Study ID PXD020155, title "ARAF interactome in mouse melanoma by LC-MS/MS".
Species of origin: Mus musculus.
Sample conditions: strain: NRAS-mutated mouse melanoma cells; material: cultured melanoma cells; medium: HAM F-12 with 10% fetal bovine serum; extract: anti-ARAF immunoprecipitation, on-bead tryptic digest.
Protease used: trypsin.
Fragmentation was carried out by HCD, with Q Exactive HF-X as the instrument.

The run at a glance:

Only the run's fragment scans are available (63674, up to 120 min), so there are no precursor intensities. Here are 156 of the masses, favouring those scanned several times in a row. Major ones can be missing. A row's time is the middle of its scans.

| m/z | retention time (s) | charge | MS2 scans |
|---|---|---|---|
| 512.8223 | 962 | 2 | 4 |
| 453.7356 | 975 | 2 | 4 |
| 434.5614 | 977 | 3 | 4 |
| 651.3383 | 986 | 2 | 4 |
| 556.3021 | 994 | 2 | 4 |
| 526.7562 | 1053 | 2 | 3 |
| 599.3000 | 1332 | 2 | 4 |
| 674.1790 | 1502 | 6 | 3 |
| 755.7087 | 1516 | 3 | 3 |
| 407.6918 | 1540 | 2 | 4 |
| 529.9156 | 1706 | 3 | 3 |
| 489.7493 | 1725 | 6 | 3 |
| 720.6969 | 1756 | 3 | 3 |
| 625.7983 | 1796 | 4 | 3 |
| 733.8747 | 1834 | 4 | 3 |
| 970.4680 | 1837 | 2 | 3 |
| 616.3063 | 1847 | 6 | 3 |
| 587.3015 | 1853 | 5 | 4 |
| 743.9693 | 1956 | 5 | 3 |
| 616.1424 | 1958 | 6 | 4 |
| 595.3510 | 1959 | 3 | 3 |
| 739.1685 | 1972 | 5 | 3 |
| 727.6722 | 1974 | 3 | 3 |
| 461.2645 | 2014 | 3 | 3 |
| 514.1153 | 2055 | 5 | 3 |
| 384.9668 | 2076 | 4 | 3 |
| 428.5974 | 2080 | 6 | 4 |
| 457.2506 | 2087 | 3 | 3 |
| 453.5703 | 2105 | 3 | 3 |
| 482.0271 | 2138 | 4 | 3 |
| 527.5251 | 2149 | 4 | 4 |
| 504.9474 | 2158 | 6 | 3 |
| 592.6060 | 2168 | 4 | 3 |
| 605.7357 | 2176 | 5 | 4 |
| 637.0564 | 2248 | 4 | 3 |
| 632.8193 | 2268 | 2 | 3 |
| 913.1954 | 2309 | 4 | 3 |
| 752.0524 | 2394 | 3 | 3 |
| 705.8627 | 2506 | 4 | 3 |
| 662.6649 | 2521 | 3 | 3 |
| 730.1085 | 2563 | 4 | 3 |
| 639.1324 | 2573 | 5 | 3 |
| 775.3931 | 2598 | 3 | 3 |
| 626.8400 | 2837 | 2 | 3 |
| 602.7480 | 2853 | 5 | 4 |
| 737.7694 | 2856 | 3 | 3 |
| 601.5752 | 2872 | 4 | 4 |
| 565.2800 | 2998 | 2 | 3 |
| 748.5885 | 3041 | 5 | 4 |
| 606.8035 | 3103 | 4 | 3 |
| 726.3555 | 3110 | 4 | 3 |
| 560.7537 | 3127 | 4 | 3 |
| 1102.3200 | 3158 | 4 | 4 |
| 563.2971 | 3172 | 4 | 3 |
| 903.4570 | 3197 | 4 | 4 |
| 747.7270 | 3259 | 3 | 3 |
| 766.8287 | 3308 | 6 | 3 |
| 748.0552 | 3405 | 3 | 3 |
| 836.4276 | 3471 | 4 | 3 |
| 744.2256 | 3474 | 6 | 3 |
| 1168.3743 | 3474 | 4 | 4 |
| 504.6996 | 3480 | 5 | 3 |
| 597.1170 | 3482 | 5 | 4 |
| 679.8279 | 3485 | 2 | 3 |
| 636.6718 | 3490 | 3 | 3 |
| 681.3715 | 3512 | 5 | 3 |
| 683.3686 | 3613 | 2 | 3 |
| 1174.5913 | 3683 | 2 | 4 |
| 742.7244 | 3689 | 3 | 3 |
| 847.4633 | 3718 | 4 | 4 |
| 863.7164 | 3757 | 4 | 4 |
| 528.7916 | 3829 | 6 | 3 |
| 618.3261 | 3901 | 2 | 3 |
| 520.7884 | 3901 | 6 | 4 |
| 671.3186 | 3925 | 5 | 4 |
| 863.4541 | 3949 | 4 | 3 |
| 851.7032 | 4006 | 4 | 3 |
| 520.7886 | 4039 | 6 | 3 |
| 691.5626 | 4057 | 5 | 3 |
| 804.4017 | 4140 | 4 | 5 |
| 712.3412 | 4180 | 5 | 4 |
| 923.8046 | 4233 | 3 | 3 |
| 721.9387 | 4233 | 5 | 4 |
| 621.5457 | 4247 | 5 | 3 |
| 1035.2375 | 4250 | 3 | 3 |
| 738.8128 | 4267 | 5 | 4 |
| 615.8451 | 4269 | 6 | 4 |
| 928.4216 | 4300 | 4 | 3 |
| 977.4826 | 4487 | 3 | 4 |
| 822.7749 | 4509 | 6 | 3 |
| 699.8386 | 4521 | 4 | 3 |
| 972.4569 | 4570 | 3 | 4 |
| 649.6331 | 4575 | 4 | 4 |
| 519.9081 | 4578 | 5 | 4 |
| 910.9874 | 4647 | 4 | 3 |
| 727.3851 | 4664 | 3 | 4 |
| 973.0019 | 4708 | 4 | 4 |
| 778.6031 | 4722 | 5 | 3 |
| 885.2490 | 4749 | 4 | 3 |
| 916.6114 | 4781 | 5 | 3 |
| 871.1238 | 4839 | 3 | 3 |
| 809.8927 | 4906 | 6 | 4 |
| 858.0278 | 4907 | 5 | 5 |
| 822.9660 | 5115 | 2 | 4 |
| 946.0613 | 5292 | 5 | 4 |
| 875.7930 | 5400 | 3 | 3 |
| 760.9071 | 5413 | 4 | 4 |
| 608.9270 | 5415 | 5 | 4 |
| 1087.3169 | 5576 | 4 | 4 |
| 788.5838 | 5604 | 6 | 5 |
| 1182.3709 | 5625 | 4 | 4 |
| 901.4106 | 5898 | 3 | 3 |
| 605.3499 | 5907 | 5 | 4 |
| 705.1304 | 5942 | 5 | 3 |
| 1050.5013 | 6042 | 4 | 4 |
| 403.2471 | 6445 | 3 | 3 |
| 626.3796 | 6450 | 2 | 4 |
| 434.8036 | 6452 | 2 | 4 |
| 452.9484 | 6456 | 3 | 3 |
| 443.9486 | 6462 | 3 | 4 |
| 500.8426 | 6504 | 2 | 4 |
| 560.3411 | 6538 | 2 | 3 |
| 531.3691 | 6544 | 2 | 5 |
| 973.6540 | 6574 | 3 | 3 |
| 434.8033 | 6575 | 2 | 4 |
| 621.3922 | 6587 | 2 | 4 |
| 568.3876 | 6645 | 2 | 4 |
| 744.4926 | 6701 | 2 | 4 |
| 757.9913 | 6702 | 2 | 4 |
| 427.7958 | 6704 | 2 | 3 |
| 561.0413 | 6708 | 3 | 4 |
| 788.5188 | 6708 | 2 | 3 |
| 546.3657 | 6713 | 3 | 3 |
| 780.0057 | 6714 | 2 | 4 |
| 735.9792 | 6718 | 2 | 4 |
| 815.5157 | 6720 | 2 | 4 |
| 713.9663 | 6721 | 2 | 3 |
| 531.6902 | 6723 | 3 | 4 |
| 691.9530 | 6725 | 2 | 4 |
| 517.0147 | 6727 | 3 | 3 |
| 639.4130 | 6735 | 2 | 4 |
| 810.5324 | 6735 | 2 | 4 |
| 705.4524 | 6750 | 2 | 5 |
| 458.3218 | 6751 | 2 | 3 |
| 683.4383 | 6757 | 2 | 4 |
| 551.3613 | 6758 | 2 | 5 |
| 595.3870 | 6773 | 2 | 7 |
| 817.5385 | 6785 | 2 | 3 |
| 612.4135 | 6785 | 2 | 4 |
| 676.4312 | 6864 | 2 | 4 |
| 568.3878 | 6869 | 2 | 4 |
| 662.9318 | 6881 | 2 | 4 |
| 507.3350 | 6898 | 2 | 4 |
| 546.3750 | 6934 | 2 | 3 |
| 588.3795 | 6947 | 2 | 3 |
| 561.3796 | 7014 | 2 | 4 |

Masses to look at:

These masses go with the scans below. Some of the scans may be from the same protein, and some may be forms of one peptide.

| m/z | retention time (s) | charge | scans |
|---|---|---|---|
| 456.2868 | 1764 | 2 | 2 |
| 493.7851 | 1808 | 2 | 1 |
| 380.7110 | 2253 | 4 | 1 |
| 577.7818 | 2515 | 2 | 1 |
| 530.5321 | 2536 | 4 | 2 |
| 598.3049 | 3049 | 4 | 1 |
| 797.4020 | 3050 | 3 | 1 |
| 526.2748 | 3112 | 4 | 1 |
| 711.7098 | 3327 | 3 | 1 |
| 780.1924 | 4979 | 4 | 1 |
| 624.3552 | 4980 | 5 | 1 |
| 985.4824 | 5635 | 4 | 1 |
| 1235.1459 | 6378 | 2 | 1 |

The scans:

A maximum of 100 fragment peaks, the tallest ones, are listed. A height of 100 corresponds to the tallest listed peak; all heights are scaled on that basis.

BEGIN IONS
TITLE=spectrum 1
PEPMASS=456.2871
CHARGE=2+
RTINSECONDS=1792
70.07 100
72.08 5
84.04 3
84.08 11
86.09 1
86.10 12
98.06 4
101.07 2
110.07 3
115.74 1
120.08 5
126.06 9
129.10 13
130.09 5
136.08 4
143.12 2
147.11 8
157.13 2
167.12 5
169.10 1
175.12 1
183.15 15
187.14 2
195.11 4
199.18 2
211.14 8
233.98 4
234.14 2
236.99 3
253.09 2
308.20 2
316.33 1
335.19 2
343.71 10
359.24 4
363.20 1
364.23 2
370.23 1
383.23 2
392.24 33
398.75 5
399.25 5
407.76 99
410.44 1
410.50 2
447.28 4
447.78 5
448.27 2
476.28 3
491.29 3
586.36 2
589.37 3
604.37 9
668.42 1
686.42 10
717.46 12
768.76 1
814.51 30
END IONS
Peptide candidates:
#1 PPLLRTSK (0.99)
Source protein: Uridine-cytidine kinase-like 1 (Uckl1, Q91YL3)
Explained peaks:
y1: 147.11
y2: 234.14
y3: 335.19
y4: 491.29
y5: 604.37
y6: 717.46
y6++: 359.24
y7: 814.51
y7++: 407.76
b2: 195.11
b3: 308.20
b7++: 383.23
y1-H2O: 129.10
y1-NH3: 130.09
y5-H2O: 586.36
y7-H2O++: 398.75
y7-NH3++: 399.25
a2: 167.12
p-H2O++: 447.28
p-NH3++: 447.78
int PL-CO: 183.15
int PL: 211.14
Imm-P: 70.07
Imm-K-NH3: 84.08
Imm-L/I: 86.10

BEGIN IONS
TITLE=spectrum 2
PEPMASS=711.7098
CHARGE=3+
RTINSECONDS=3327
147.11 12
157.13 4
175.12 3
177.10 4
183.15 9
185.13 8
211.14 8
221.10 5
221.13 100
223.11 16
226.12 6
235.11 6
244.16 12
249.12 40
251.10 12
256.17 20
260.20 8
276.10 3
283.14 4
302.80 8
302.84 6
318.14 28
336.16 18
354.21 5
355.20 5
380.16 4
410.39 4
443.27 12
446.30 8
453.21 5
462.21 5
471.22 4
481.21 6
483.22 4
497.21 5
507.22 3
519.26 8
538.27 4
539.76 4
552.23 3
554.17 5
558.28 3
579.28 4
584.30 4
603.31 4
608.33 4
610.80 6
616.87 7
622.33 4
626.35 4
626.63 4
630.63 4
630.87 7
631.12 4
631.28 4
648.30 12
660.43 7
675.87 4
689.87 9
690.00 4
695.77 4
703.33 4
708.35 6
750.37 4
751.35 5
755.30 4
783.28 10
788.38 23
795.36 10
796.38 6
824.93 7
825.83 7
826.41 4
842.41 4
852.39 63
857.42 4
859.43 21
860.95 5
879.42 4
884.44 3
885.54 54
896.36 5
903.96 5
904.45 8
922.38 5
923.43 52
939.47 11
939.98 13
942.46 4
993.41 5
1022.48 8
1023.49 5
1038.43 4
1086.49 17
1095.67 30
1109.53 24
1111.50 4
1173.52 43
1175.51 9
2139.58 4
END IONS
Peptide candidates:
#1 AALASAHQC[Trioxidation]HPLPQTLSVLK (0.85)
Source protein: Uridine-cytidine kinase-like 1 (Uckl1, Q91YL3)
Explained peaks:
y1: 147.11
y2: 260.20
y4: 446.30
y6: 660.43
y8: 885.54
y8++: 443.27
y10: 1095.67
y11++: 616.87
y14++: 824.93
y16++: 903.96
b3: 256.17
b7: 622.33
b10: 1038.43
b17-NH3++: 879.42

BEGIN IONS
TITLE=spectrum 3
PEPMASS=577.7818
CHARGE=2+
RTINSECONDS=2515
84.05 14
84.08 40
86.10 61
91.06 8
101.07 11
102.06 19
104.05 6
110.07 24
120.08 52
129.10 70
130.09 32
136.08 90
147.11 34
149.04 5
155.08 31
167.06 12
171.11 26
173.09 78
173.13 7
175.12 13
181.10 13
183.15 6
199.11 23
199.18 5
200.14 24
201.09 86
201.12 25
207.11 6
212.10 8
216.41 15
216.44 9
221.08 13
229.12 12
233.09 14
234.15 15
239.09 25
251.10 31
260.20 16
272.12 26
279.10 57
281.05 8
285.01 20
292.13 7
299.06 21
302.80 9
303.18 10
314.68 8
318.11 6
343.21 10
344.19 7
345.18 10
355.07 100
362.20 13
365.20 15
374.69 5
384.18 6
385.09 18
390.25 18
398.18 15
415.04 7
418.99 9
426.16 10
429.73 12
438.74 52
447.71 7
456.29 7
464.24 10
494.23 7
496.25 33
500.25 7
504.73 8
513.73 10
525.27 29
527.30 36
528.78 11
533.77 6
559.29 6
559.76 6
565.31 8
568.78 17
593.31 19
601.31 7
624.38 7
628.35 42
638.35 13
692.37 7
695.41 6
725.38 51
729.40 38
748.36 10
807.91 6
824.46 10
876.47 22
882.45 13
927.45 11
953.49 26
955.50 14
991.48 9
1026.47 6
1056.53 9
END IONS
Peptide candidates:
#1 YDFTTHSRK (0.99)
Source protein: Uridine-cytidine kinase-like 1 (Uckl1, Q91YL3)
Explained peaks:
y1: 147.11
y3: 390.25
y4: 527.30
y5: 628.35
y5++: 314.68
y6: 729.40
y6++: 365.20
y7: 876.47
y7++: 438.74
y8++: 496.25
b2: 279.10
b3: 426.16
b8++: 504.73
y1-H2O: 129.10
y1-NH3: 130.09
y7-H2O++: 429.73
a2: 251.10
p-H2O++: 568.78
Imm-K-NH3: 84.08
Imm-H: 110.07
Imm-F: 120.08
Imm-Y: 136.08

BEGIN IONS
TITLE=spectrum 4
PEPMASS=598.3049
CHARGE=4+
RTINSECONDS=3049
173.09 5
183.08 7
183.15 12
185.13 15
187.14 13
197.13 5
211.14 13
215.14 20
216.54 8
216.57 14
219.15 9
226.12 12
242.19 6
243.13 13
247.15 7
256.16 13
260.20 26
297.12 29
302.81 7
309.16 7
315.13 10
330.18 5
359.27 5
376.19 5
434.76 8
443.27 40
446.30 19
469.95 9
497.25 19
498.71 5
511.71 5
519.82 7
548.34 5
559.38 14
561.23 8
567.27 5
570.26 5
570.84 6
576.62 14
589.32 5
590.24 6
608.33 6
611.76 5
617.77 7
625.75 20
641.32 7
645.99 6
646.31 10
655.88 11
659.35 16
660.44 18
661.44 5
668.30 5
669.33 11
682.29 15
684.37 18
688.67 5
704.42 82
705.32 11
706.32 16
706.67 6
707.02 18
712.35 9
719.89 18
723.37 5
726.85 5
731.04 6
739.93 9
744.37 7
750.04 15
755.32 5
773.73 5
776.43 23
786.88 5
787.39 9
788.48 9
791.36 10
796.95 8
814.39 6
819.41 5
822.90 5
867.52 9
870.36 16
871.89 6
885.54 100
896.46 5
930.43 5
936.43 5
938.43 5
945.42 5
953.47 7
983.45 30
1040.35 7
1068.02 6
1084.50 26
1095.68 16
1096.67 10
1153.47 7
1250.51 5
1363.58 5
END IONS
Compared with scan 2, this peptide measures about 257.08 Da heavier. Shared peaks include scan 2's b3, y2, y4, y8, y8++ and y10. Shifted by that mass, divided by the ion's charge: scan 2's y14++ to 953.47.
Peptide candidates:
#1 AALASAHQC[Glutathione]HPLPQTLSVLK (0.85)
Source protein: Uridine-cytidine kinase-like 1 (Uckl1, Q91YL3)
Explained peaks:
y2: 260.20
y3: 359.27
y4: 446.30
y5: 559.38
y7: 788.48
y8: 885.54
y8++: 443.27
y10: 1095.68
y10++: 548.34
y14++: 953.47
y16+++: 688.67
y17++: 1068.02
y17+++: 712.35
y18+++: 750.04
y19+++: 773.73
b3: 256.16
y2-H2O: 242.19
y4-NH3++: 215.14
y8-H2O: 867.52
y8-NH3++: 434.76

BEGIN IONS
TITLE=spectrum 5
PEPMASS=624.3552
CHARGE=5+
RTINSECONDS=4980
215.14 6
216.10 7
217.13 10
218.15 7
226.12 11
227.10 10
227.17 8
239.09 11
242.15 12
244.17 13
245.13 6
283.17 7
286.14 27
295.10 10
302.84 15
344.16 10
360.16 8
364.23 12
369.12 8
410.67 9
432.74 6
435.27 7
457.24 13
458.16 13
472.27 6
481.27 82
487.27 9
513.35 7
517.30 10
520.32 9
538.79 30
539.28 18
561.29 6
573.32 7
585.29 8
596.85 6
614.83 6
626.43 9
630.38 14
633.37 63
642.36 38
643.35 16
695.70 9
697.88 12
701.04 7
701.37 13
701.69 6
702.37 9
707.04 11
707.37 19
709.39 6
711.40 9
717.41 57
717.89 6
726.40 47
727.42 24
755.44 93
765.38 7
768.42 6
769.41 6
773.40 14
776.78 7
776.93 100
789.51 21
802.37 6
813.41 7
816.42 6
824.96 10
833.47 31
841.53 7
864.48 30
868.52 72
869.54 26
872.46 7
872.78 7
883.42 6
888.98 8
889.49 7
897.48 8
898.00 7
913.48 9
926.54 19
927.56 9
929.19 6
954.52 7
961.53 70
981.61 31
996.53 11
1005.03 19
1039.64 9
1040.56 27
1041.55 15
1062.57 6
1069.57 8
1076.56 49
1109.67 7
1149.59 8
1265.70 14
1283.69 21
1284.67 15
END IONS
Peptide candidates:
#1 DVRIGTILIQTNQLTGEPELHYLRLPK (0.99)
Source protein: Uridine-cytidine kinase-like 1 (Uckl1, Q91YL3)
Explained peaks:
y2: 244.17
y4: 513.35
y5: 626.43
y6: 789.51
y7: 926.54
y8: 1039.64
y8++: 520.32
y10++: 633.37
y11++: 697.88
y12++: 726.40
y13++: 776.93
y14++: 833.47
y16++: 954.52
y17++: 1005.03
b6: 642.36
b7: 755.44
b8: 868.52
b9: 981.61
b10: 1109.67
y12-NH3++: 717.89
y13-NH3++: 768.42
y15-NH3++: 888.98
y17-NH3++: 996.53
b11-H2O++: 596.85
b15-H2O++: 824.96
int TI: 215.14
int TN: 216.10
int EP: 227.10
int IL: 227.17
int IQ: 242.15
int QTN: 344.16
int IQTN: 457.24
Looks chimeric with: GIDPFSLDALAK [z=2] - y2 218.15, b3 286.14, y6 630.38, y7 717.41, y8 864.48, y9 961.53, y10 1076.56

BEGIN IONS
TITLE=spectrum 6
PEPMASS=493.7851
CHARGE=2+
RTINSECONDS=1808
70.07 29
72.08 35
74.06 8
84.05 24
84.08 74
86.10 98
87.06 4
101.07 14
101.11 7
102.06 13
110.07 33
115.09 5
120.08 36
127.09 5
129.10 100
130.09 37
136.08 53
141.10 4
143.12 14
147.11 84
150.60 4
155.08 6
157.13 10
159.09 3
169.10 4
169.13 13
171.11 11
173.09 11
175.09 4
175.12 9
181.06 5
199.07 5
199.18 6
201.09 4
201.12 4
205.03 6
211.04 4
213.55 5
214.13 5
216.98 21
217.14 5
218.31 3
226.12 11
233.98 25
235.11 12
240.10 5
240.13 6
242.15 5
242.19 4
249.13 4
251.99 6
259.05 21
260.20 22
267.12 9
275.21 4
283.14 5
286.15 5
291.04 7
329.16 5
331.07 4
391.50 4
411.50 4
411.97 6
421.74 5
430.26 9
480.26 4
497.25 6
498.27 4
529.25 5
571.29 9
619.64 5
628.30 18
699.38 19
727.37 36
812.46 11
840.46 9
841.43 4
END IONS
Peptide candidates:
#1 GRDIEGVIK (0.98)
Source protein: Uridine-cytidine kinase-like 1 (Uckl1, Q91YL3)
Explained peaks:
y1: 147.11
y2: 260.20
b2: 214.13
b3: 329.16
b5: 571.29
b5++: 286.15
b6: 628.30
b7: 727.37
b8: 840.46
y1-H2O: 129.10
y1-NH3: 130.09
y2-H2O: 242.19
a7: 699.38
a8: 812.46
Imm-V: 72.08
Imm-E-H2O: 84.05
Imm-K-NH3: 84.08
Imm-L/I: 86.10
Imm-K: 101.11
Imm-E: 102.06

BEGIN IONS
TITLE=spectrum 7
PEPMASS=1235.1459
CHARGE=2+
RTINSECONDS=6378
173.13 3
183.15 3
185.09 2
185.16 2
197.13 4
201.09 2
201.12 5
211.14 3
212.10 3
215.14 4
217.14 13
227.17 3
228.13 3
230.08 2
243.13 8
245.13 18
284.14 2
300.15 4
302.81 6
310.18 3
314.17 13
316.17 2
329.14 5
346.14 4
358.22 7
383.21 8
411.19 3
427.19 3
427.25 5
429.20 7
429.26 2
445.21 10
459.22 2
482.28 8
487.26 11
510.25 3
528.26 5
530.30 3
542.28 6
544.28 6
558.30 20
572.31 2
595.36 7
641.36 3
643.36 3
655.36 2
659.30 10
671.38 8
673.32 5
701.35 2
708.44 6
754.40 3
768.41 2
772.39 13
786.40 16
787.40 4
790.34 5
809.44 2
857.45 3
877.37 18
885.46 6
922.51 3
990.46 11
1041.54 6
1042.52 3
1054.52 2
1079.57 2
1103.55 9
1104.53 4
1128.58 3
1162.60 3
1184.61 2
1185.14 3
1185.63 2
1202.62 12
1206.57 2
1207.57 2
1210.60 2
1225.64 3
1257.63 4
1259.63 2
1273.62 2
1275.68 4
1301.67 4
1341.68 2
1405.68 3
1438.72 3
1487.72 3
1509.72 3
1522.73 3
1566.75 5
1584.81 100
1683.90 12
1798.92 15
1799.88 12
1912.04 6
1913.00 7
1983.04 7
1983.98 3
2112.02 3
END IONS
Peptide candidates:
#1 MIIEALDVPWVVLLSMDSFYK (0.99)
Source protein: Uridine-cytidine kinase-like 1 (Uckl1, Q91YL3)
Explained peaks:
y2: 310.18
y4: 544.28
y5: 659.30
y6: 790.34
y7: 877.37
y8: 990.46
y9: 1103.55
y10: 1202.62
y11: 1301.67
y13: 1584.81
y14: 1683.90
y15: 1798.92
y17: 1983.04
b2: 245.13
b3: 358.22
b4: 487.26
b5: 558.30
b6: 671.38
b7: 786.40
b8: 885.46
y10-H2O: 1184.61
b7-H2O: 768.41
a2: 217.14
int LS-CO: 173.13
int VP: 197.13
int EA: 201.09
int LS: 201.12
int IE-CO: 215.14
int II: 227.17
int IE: 243.13
int PW: 284.14
int ALD: 300.15
int IEA: 314.17
int VPW: 383.21
int IIEA: 427.25
int EALD: 429.20
int VPWV: 482.28
int PWVVL: 595.36
int PWVVLL: 708.44

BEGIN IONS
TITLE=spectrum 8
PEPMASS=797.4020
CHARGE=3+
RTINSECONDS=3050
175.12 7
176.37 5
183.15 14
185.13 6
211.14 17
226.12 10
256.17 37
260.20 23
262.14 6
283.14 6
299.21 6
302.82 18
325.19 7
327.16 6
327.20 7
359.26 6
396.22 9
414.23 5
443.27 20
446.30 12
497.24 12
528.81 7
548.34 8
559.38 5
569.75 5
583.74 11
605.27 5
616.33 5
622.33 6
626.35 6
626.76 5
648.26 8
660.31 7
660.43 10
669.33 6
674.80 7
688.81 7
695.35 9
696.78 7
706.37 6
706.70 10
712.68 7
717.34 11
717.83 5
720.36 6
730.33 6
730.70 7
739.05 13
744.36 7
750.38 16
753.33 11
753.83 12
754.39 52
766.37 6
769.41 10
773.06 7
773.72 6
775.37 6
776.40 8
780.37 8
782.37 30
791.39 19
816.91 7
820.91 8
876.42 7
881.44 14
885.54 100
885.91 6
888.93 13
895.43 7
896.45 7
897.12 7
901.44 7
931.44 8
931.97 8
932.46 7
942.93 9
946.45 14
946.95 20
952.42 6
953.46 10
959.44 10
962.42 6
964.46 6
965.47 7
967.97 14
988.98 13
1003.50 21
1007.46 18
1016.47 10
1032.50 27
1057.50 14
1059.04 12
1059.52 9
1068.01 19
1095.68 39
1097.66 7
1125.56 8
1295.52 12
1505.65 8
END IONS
The same neutral mass as scan 4, at another charge and at about the same time. Shared peaks include that scan's y5, y8, y8++, y10, y10++, y14++, y17++ and y19+++.
Peptide candidates:
#1 AALASAHQC[Glutathione]HPLPQTLSVLK (0.85)
Source protein: Uridine-cytidine kinase-like 1 (Uckl1, Q91YL3)
Explained peaks:
y2: 260.20
y3: 359.26
y4: 446.30
y5: 559.38
y6: 660.43
y8: 885.54
y8++: 443.27
y10: 1095.68
y10++: 548.34
y12++: 820.91
y14++: 953.46
y15++: 988.98
y16++: 1032.50
y17++: 1068.01
y19+++: 773.72
b3: 256.17
b4: 327.20
b5: 414.23
b7: 622.33
b8: 750.38
b10: 1295.52
b10++: 648.26
b11++: 696.78
b12: 1505.65
b12++: 753.33
b17++: 1016.47
y13-NH3++: 876.42
y17-NH3++: 1059.52
b5-H2O: 396.22
b17-H2O++: 1007.46
b18-NH3++: 1057.50
a4: 299.21
p-H2O+++: 791.39
int PL-CO: 183.15
int PL: 211.14
int PQ: 226.12
int PQT: 327.16
int PQTLSV: 626.35
b12++ iso1: 753.83

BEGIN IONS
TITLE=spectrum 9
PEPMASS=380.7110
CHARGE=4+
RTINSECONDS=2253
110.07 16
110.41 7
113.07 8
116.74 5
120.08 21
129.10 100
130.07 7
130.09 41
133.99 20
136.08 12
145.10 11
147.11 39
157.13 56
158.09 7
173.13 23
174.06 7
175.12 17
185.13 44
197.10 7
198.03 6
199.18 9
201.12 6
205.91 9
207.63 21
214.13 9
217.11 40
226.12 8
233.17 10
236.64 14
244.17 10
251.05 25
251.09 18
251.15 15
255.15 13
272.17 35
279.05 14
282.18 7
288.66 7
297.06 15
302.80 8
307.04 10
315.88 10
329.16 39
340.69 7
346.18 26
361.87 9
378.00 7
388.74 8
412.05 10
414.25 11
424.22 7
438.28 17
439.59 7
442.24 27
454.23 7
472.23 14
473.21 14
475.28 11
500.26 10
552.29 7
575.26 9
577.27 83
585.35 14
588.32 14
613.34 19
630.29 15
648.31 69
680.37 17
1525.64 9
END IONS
Against scan 6, the neutral mass is about 533.26 Da heavier. Recurring here: scan 6's b2, b3 and y1.
Peptide candidates:
#1 GRDIEGVIKQYNK (0.99)
Source protein: Uridine-cytidine kinase-like 1 (Uckl1, Q91YL3)
Explained peaks:
y1: 147.11
y3: 424.22
y4: 552.29
y5: 680.37
y5++: 340.69
y8++: 475.28
b2: 214.13
b3: 329.16
b4: 442.24
y1-H2O: 129.10
y1-NH3: 130.09
b2-NH3: 197.10
a4: 414.25
Imm-Y: 136.08

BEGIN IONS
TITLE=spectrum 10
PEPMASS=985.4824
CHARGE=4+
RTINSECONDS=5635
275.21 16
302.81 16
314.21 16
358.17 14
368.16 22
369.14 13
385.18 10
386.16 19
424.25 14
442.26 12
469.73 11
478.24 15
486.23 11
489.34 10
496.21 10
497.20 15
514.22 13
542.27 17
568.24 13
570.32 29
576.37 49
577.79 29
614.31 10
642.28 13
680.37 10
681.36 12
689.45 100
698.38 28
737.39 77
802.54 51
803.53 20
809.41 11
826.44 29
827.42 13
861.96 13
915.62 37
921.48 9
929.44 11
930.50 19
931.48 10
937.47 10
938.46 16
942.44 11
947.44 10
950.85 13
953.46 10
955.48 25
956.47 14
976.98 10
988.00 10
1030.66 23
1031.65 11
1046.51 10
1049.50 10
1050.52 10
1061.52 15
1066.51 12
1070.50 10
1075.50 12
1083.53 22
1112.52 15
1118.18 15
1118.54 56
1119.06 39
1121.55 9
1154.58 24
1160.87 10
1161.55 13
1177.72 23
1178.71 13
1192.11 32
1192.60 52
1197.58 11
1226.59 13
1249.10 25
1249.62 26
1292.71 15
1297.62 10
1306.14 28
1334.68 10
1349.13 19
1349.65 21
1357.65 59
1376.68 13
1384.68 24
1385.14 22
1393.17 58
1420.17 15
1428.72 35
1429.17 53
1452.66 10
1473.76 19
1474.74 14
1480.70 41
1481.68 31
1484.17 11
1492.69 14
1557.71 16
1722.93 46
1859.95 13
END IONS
Peptide candidates:
#1 VLTQQQQEQAACNNFNFDHPDAFDFDLIISTLKK (0.99)
Source protein: Uridine-cytidine kinase-like 1 (Uckl1, Q91YL3)
Explained peaks:
y2: 275.21
y4: 489.34
y5: 576.37
y6: 689.45
y7: 802.54
y8: 915.62
y9: 1030.66
y10: 1177.72
y15: 1722.93
y15++: 861.96
y16++: 930.50
y17++: 988.00
y20++: 1192.11
y21++: 1249.10
y22++: 1306.14
y23++: 1357.65
y24++: 1393.17
y26++: 1492.69
b3: 314.21
b4: 442.26
b5: 570.32
b6: 698.38
b7: 826.44
b8: 955.48
b9: 1083.53
b10: 1154.58
y16-H2O++: 921.48
y22-NH3++: 1297.62
y23-NH3++: 1349.13
y25-NH3++: 1420.17
y26-NH3++: 1484.17
b4-H2O: 424.25
b6-H2O: 680.37
b6-NH3: 681.36
b7-NH3: 809.41
b8-H2O: 937.47
b8-NH3: 938.46
b9-NH3: 1066.51
int TQQ: 358.17
int QQE-H2O: 368.16
int QQQ: 385.18
int QQE: 386.16
int TQQQ: 486.23
int QQQE: 514.22
y20++ iso1: 1192.60

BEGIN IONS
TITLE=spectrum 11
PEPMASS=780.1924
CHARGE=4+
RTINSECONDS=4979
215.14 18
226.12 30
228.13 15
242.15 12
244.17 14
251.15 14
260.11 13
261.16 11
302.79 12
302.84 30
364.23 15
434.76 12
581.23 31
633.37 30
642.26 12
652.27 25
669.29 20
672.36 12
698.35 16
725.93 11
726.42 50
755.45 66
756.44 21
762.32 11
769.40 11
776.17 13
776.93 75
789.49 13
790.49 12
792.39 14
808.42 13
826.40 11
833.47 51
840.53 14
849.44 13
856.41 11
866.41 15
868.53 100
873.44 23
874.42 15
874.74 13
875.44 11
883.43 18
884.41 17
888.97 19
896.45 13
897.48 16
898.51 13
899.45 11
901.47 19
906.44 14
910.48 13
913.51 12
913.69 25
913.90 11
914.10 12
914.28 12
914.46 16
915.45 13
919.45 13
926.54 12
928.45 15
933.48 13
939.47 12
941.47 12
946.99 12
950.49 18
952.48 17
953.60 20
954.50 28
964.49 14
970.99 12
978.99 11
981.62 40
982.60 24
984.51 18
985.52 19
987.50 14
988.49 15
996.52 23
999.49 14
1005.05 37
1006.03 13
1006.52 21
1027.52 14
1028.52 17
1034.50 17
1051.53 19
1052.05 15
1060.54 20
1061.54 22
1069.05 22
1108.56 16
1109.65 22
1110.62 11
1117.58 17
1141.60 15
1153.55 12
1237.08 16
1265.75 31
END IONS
Same neutral mass as scan 5, in a different charge state and at about the same time. The peaks in common include scan 5's y6, y7, y10++, y12++, y13++, y14++, y16++ and y17++.
Peptide candidates:
#1 DVRIGTILIQTNQLTGEPELHYLRLPK (0.99)
Source protein: Uridine-cytidine kinase-like 1 (Uckl1, Q91YL3)
Explained peaks:
y2: 244.17
y6: 789.49
y7: 926.54
y10: 1265.75
y10++: 633.37
y12++: 726.42
y13++: 776.93
y14++: 833.47
y15++: 897.48
y16++: 954.50
y17++: 1005.05
y18++: 1069.05
b7: 755.45
b8: 868.53
b8++: 434.76
b9: 981.62
b10: 1109.65
y15-NH3++: 888.97
y17-NH3++: 996.52
y18-NH3++: 1060.54
a8: 840.53

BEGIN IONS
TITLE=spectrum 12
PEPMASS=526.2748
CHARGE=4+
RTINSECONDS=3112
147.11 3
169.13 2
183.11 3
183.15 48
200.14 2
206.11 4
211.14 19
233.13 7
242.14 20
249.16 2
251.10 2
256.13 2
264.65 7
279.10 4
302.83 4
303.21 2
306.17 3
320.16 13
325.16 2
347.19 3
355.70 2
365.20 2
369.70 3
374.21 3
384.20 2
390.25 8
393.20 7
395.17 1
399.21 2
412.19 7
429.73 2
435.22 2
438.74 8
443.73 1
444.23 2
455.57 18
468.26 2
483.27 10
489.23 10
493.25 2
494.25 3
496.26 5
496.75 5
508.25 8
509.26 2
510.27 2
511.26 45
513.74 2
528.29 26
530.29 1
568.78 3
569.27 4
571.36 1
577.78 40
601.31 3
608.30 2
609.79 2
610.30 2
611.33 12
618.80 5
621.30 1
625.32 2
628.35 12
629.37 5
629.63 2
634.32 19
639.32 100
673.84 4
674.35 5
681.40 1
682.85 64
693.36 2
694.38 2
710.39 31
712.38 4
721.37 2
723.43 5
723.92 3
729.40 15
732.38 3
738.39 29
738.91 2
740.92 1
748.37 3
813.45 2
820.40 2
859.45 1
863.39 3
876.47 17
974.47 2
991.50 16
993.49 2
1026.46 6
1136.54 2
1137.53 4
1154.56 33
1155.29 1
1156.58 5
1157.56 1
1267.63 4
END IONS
Relative to scan 3, the neutral mass is about 947.52 Da heavier. Recurring here: that scan's y1, y3, y5, y6, y6++, y7, y7++ and y8++.
Peptide candidates:
#1 [Gln->pyro-Glu]-QGRSVQVPIYDFTTHSRK (0.99)
Source protein: Uridine-cytidine kinase-like 1 (Uckl1, Q91YL3)
Explained peaks:
y1: 147.11
y2: 303.21
y3: 390.25
y5: 628.35
y6: 729.40
y6++: 365.20
y7: 876.47
y7++: 438.74
y8: 991.50
y8++: 496.26
y9: 1154.56
y9++: 577.78
y10: 1267.63
y10++: 634.32
y11++: 682.85
y11+++: 455.57
y12++: 732.38
b3: 325.16
b4: 412.19
b5: 511.26
b5++: 256.13
b6: 639.32
b6++: 320.16
b7: 738.39
b7++: 369.70
y4-NH3: 510.27
y5-NH3: 611.33
y5-NH3++: 306.17
y7-H2O++: 429.73
y8-NH3: 974.47
y9-H2O: 1136.54
y9-NH3: 1137.53
y9-H2O++: 568.78
y9-NH3++: 569.27
y10-H2O++: 625.32
y11-H2O++: 673.84
b4-NH3: 395.17
b5-H2O: 493.25
b7-NH3: 721.37
a4: 384.20
a5: 483.27
a7: 710.39
int PI-CO: 183.15
int PI: 211.14
int YD-CO: 251.10
int YD: 279.10
int PIY: 374.21
int PIYD: 489.23

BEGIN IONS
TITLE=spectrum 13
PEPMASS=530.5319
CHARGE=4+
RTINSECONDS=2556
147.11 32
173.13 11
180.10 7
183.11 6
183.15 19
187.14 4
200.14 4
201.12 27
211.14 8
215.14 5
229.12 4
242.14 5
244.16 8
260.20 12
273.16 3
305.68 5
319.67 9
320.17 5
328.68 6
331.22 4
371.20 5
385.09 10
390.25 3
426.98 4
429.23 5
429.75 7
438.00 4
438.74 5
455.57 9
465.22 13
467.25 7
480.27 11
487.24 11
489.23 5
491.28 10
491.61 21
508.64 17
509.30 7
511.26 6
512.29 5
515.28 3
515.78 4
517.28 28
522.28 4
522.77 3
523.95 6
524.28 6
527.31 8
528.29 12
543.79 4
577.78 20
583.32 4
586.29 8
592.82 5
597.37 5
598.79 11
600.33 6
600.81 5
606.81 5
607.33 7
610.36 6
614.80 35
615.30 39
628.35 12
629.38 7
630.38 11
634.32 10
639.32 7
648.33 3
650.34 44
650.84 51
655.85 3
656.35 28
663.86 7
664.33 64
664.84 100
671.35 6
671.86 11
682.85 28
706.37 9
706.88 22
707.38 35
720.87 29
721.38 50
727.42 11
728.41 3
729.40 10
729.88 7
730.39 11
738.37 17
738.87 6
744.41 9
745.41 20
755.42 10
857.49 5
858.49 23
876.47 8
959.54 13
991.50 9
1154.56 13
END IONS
Against scan 12, the neutral mass is about 17.03 Da heavier. Recurring here: scan 12's y7, y7++, y8, y9, y9++, y10++, y11++ and y11+++. Shifted by that mass, divided by the ion's charge: that scan's b5 to 528.29, b6 to 656.35, b6++ to 328.68, b7 to 755.42.
Peptide candidates:
#1 QGRSVQVPIYDFTTHSRK (0.99)
Source protein: Uridine-cytidine kinase-like 1 (Uckl1, Q91YL3)
Explained peaks:
y1: 147.11
y3: 390.25
y4: 527.31
y5: 628.35
y6: 729.40
y7: 876.47
y7++: 438.74
y8: 991.50
y9: 1154.56
y9++: 577.78
y10++: 634.32
y11++: 682.85
y11+++: 455.57
b5: 528.29
b6: 656.35
b6++: 328.68
b7: 755.42
y4-H2O: 509.30
y5-H2O++: 305.68
y8-H2O++: 487.24
b5-NH3: 511.26
b6-NH3: 639.32
b6-H2O++: 319.67
b6-NH3++: 320.17
a7: 727.42
int PIYD: 489.23
Looks chimeric with: VTLDWAKPK [z=2] - b2 201.12, y2 244.16, b4 429.23, y5 629.38, y6 744.41, y7 857.49

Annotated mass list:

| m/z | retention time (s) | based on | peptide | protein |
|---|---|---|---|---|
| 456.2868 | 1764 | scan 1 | PPLLRTSK | Uckl1 |
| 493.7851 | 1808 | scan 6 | GRDIEGVIK | Uckl1 |
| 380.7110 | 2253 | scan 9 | GRDIEGVIKQYNK | Uckl1 |
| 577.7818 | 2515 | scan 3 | YDFTTHSRK | Uckl1 |
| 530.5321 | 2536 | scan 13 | QGRSVQVPIYDFTTHSRK | Uckl1 |
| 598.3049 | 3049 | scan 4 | AALASAHQC[Glutathione]HPLPQTLSVLK | Uckl1 |
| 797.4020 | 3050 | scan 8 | AALASAHQC[Glutathione]HPLPQTLSVLK | Uckl1 |
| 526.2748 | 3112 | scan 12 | [Gln->pyro-Glu]-QGRSVQVPIYDFTTHSRK | Uckl1 |
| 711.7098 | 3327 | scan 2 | AALASAHQC[Trioxidation]HPLPQTLSVLK | Uckl1 |
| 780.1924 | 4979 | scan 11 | DVRIGTILIQTNQLTGEPELHYLRLPK | Uckl1 |
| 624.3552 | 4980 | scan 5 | DVRIGTILIQTNQLTGEPELHYLRLPK | Uckl1 |
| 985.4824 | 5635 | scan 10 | VLTQQQQEQAACNNFNFDHPDAFDFDLIISTLKK | Uckl1 |
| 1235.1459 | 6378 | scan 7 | MIIEALDVPWVVLLSMDSFYK | Uckl1 |

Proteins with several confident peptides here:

- Scans 1, 2, 3, 4, 5, 6, 7, 8, 9, 10, 11, 12 and 13: 9 peptides of Uridine-cytidine kinase-like 1 (Uckl1, Q91YL3). These scans cover residues 69-76, 117-171, 174-191, 246-258, 309-328 and 416-442 of its 548 residues.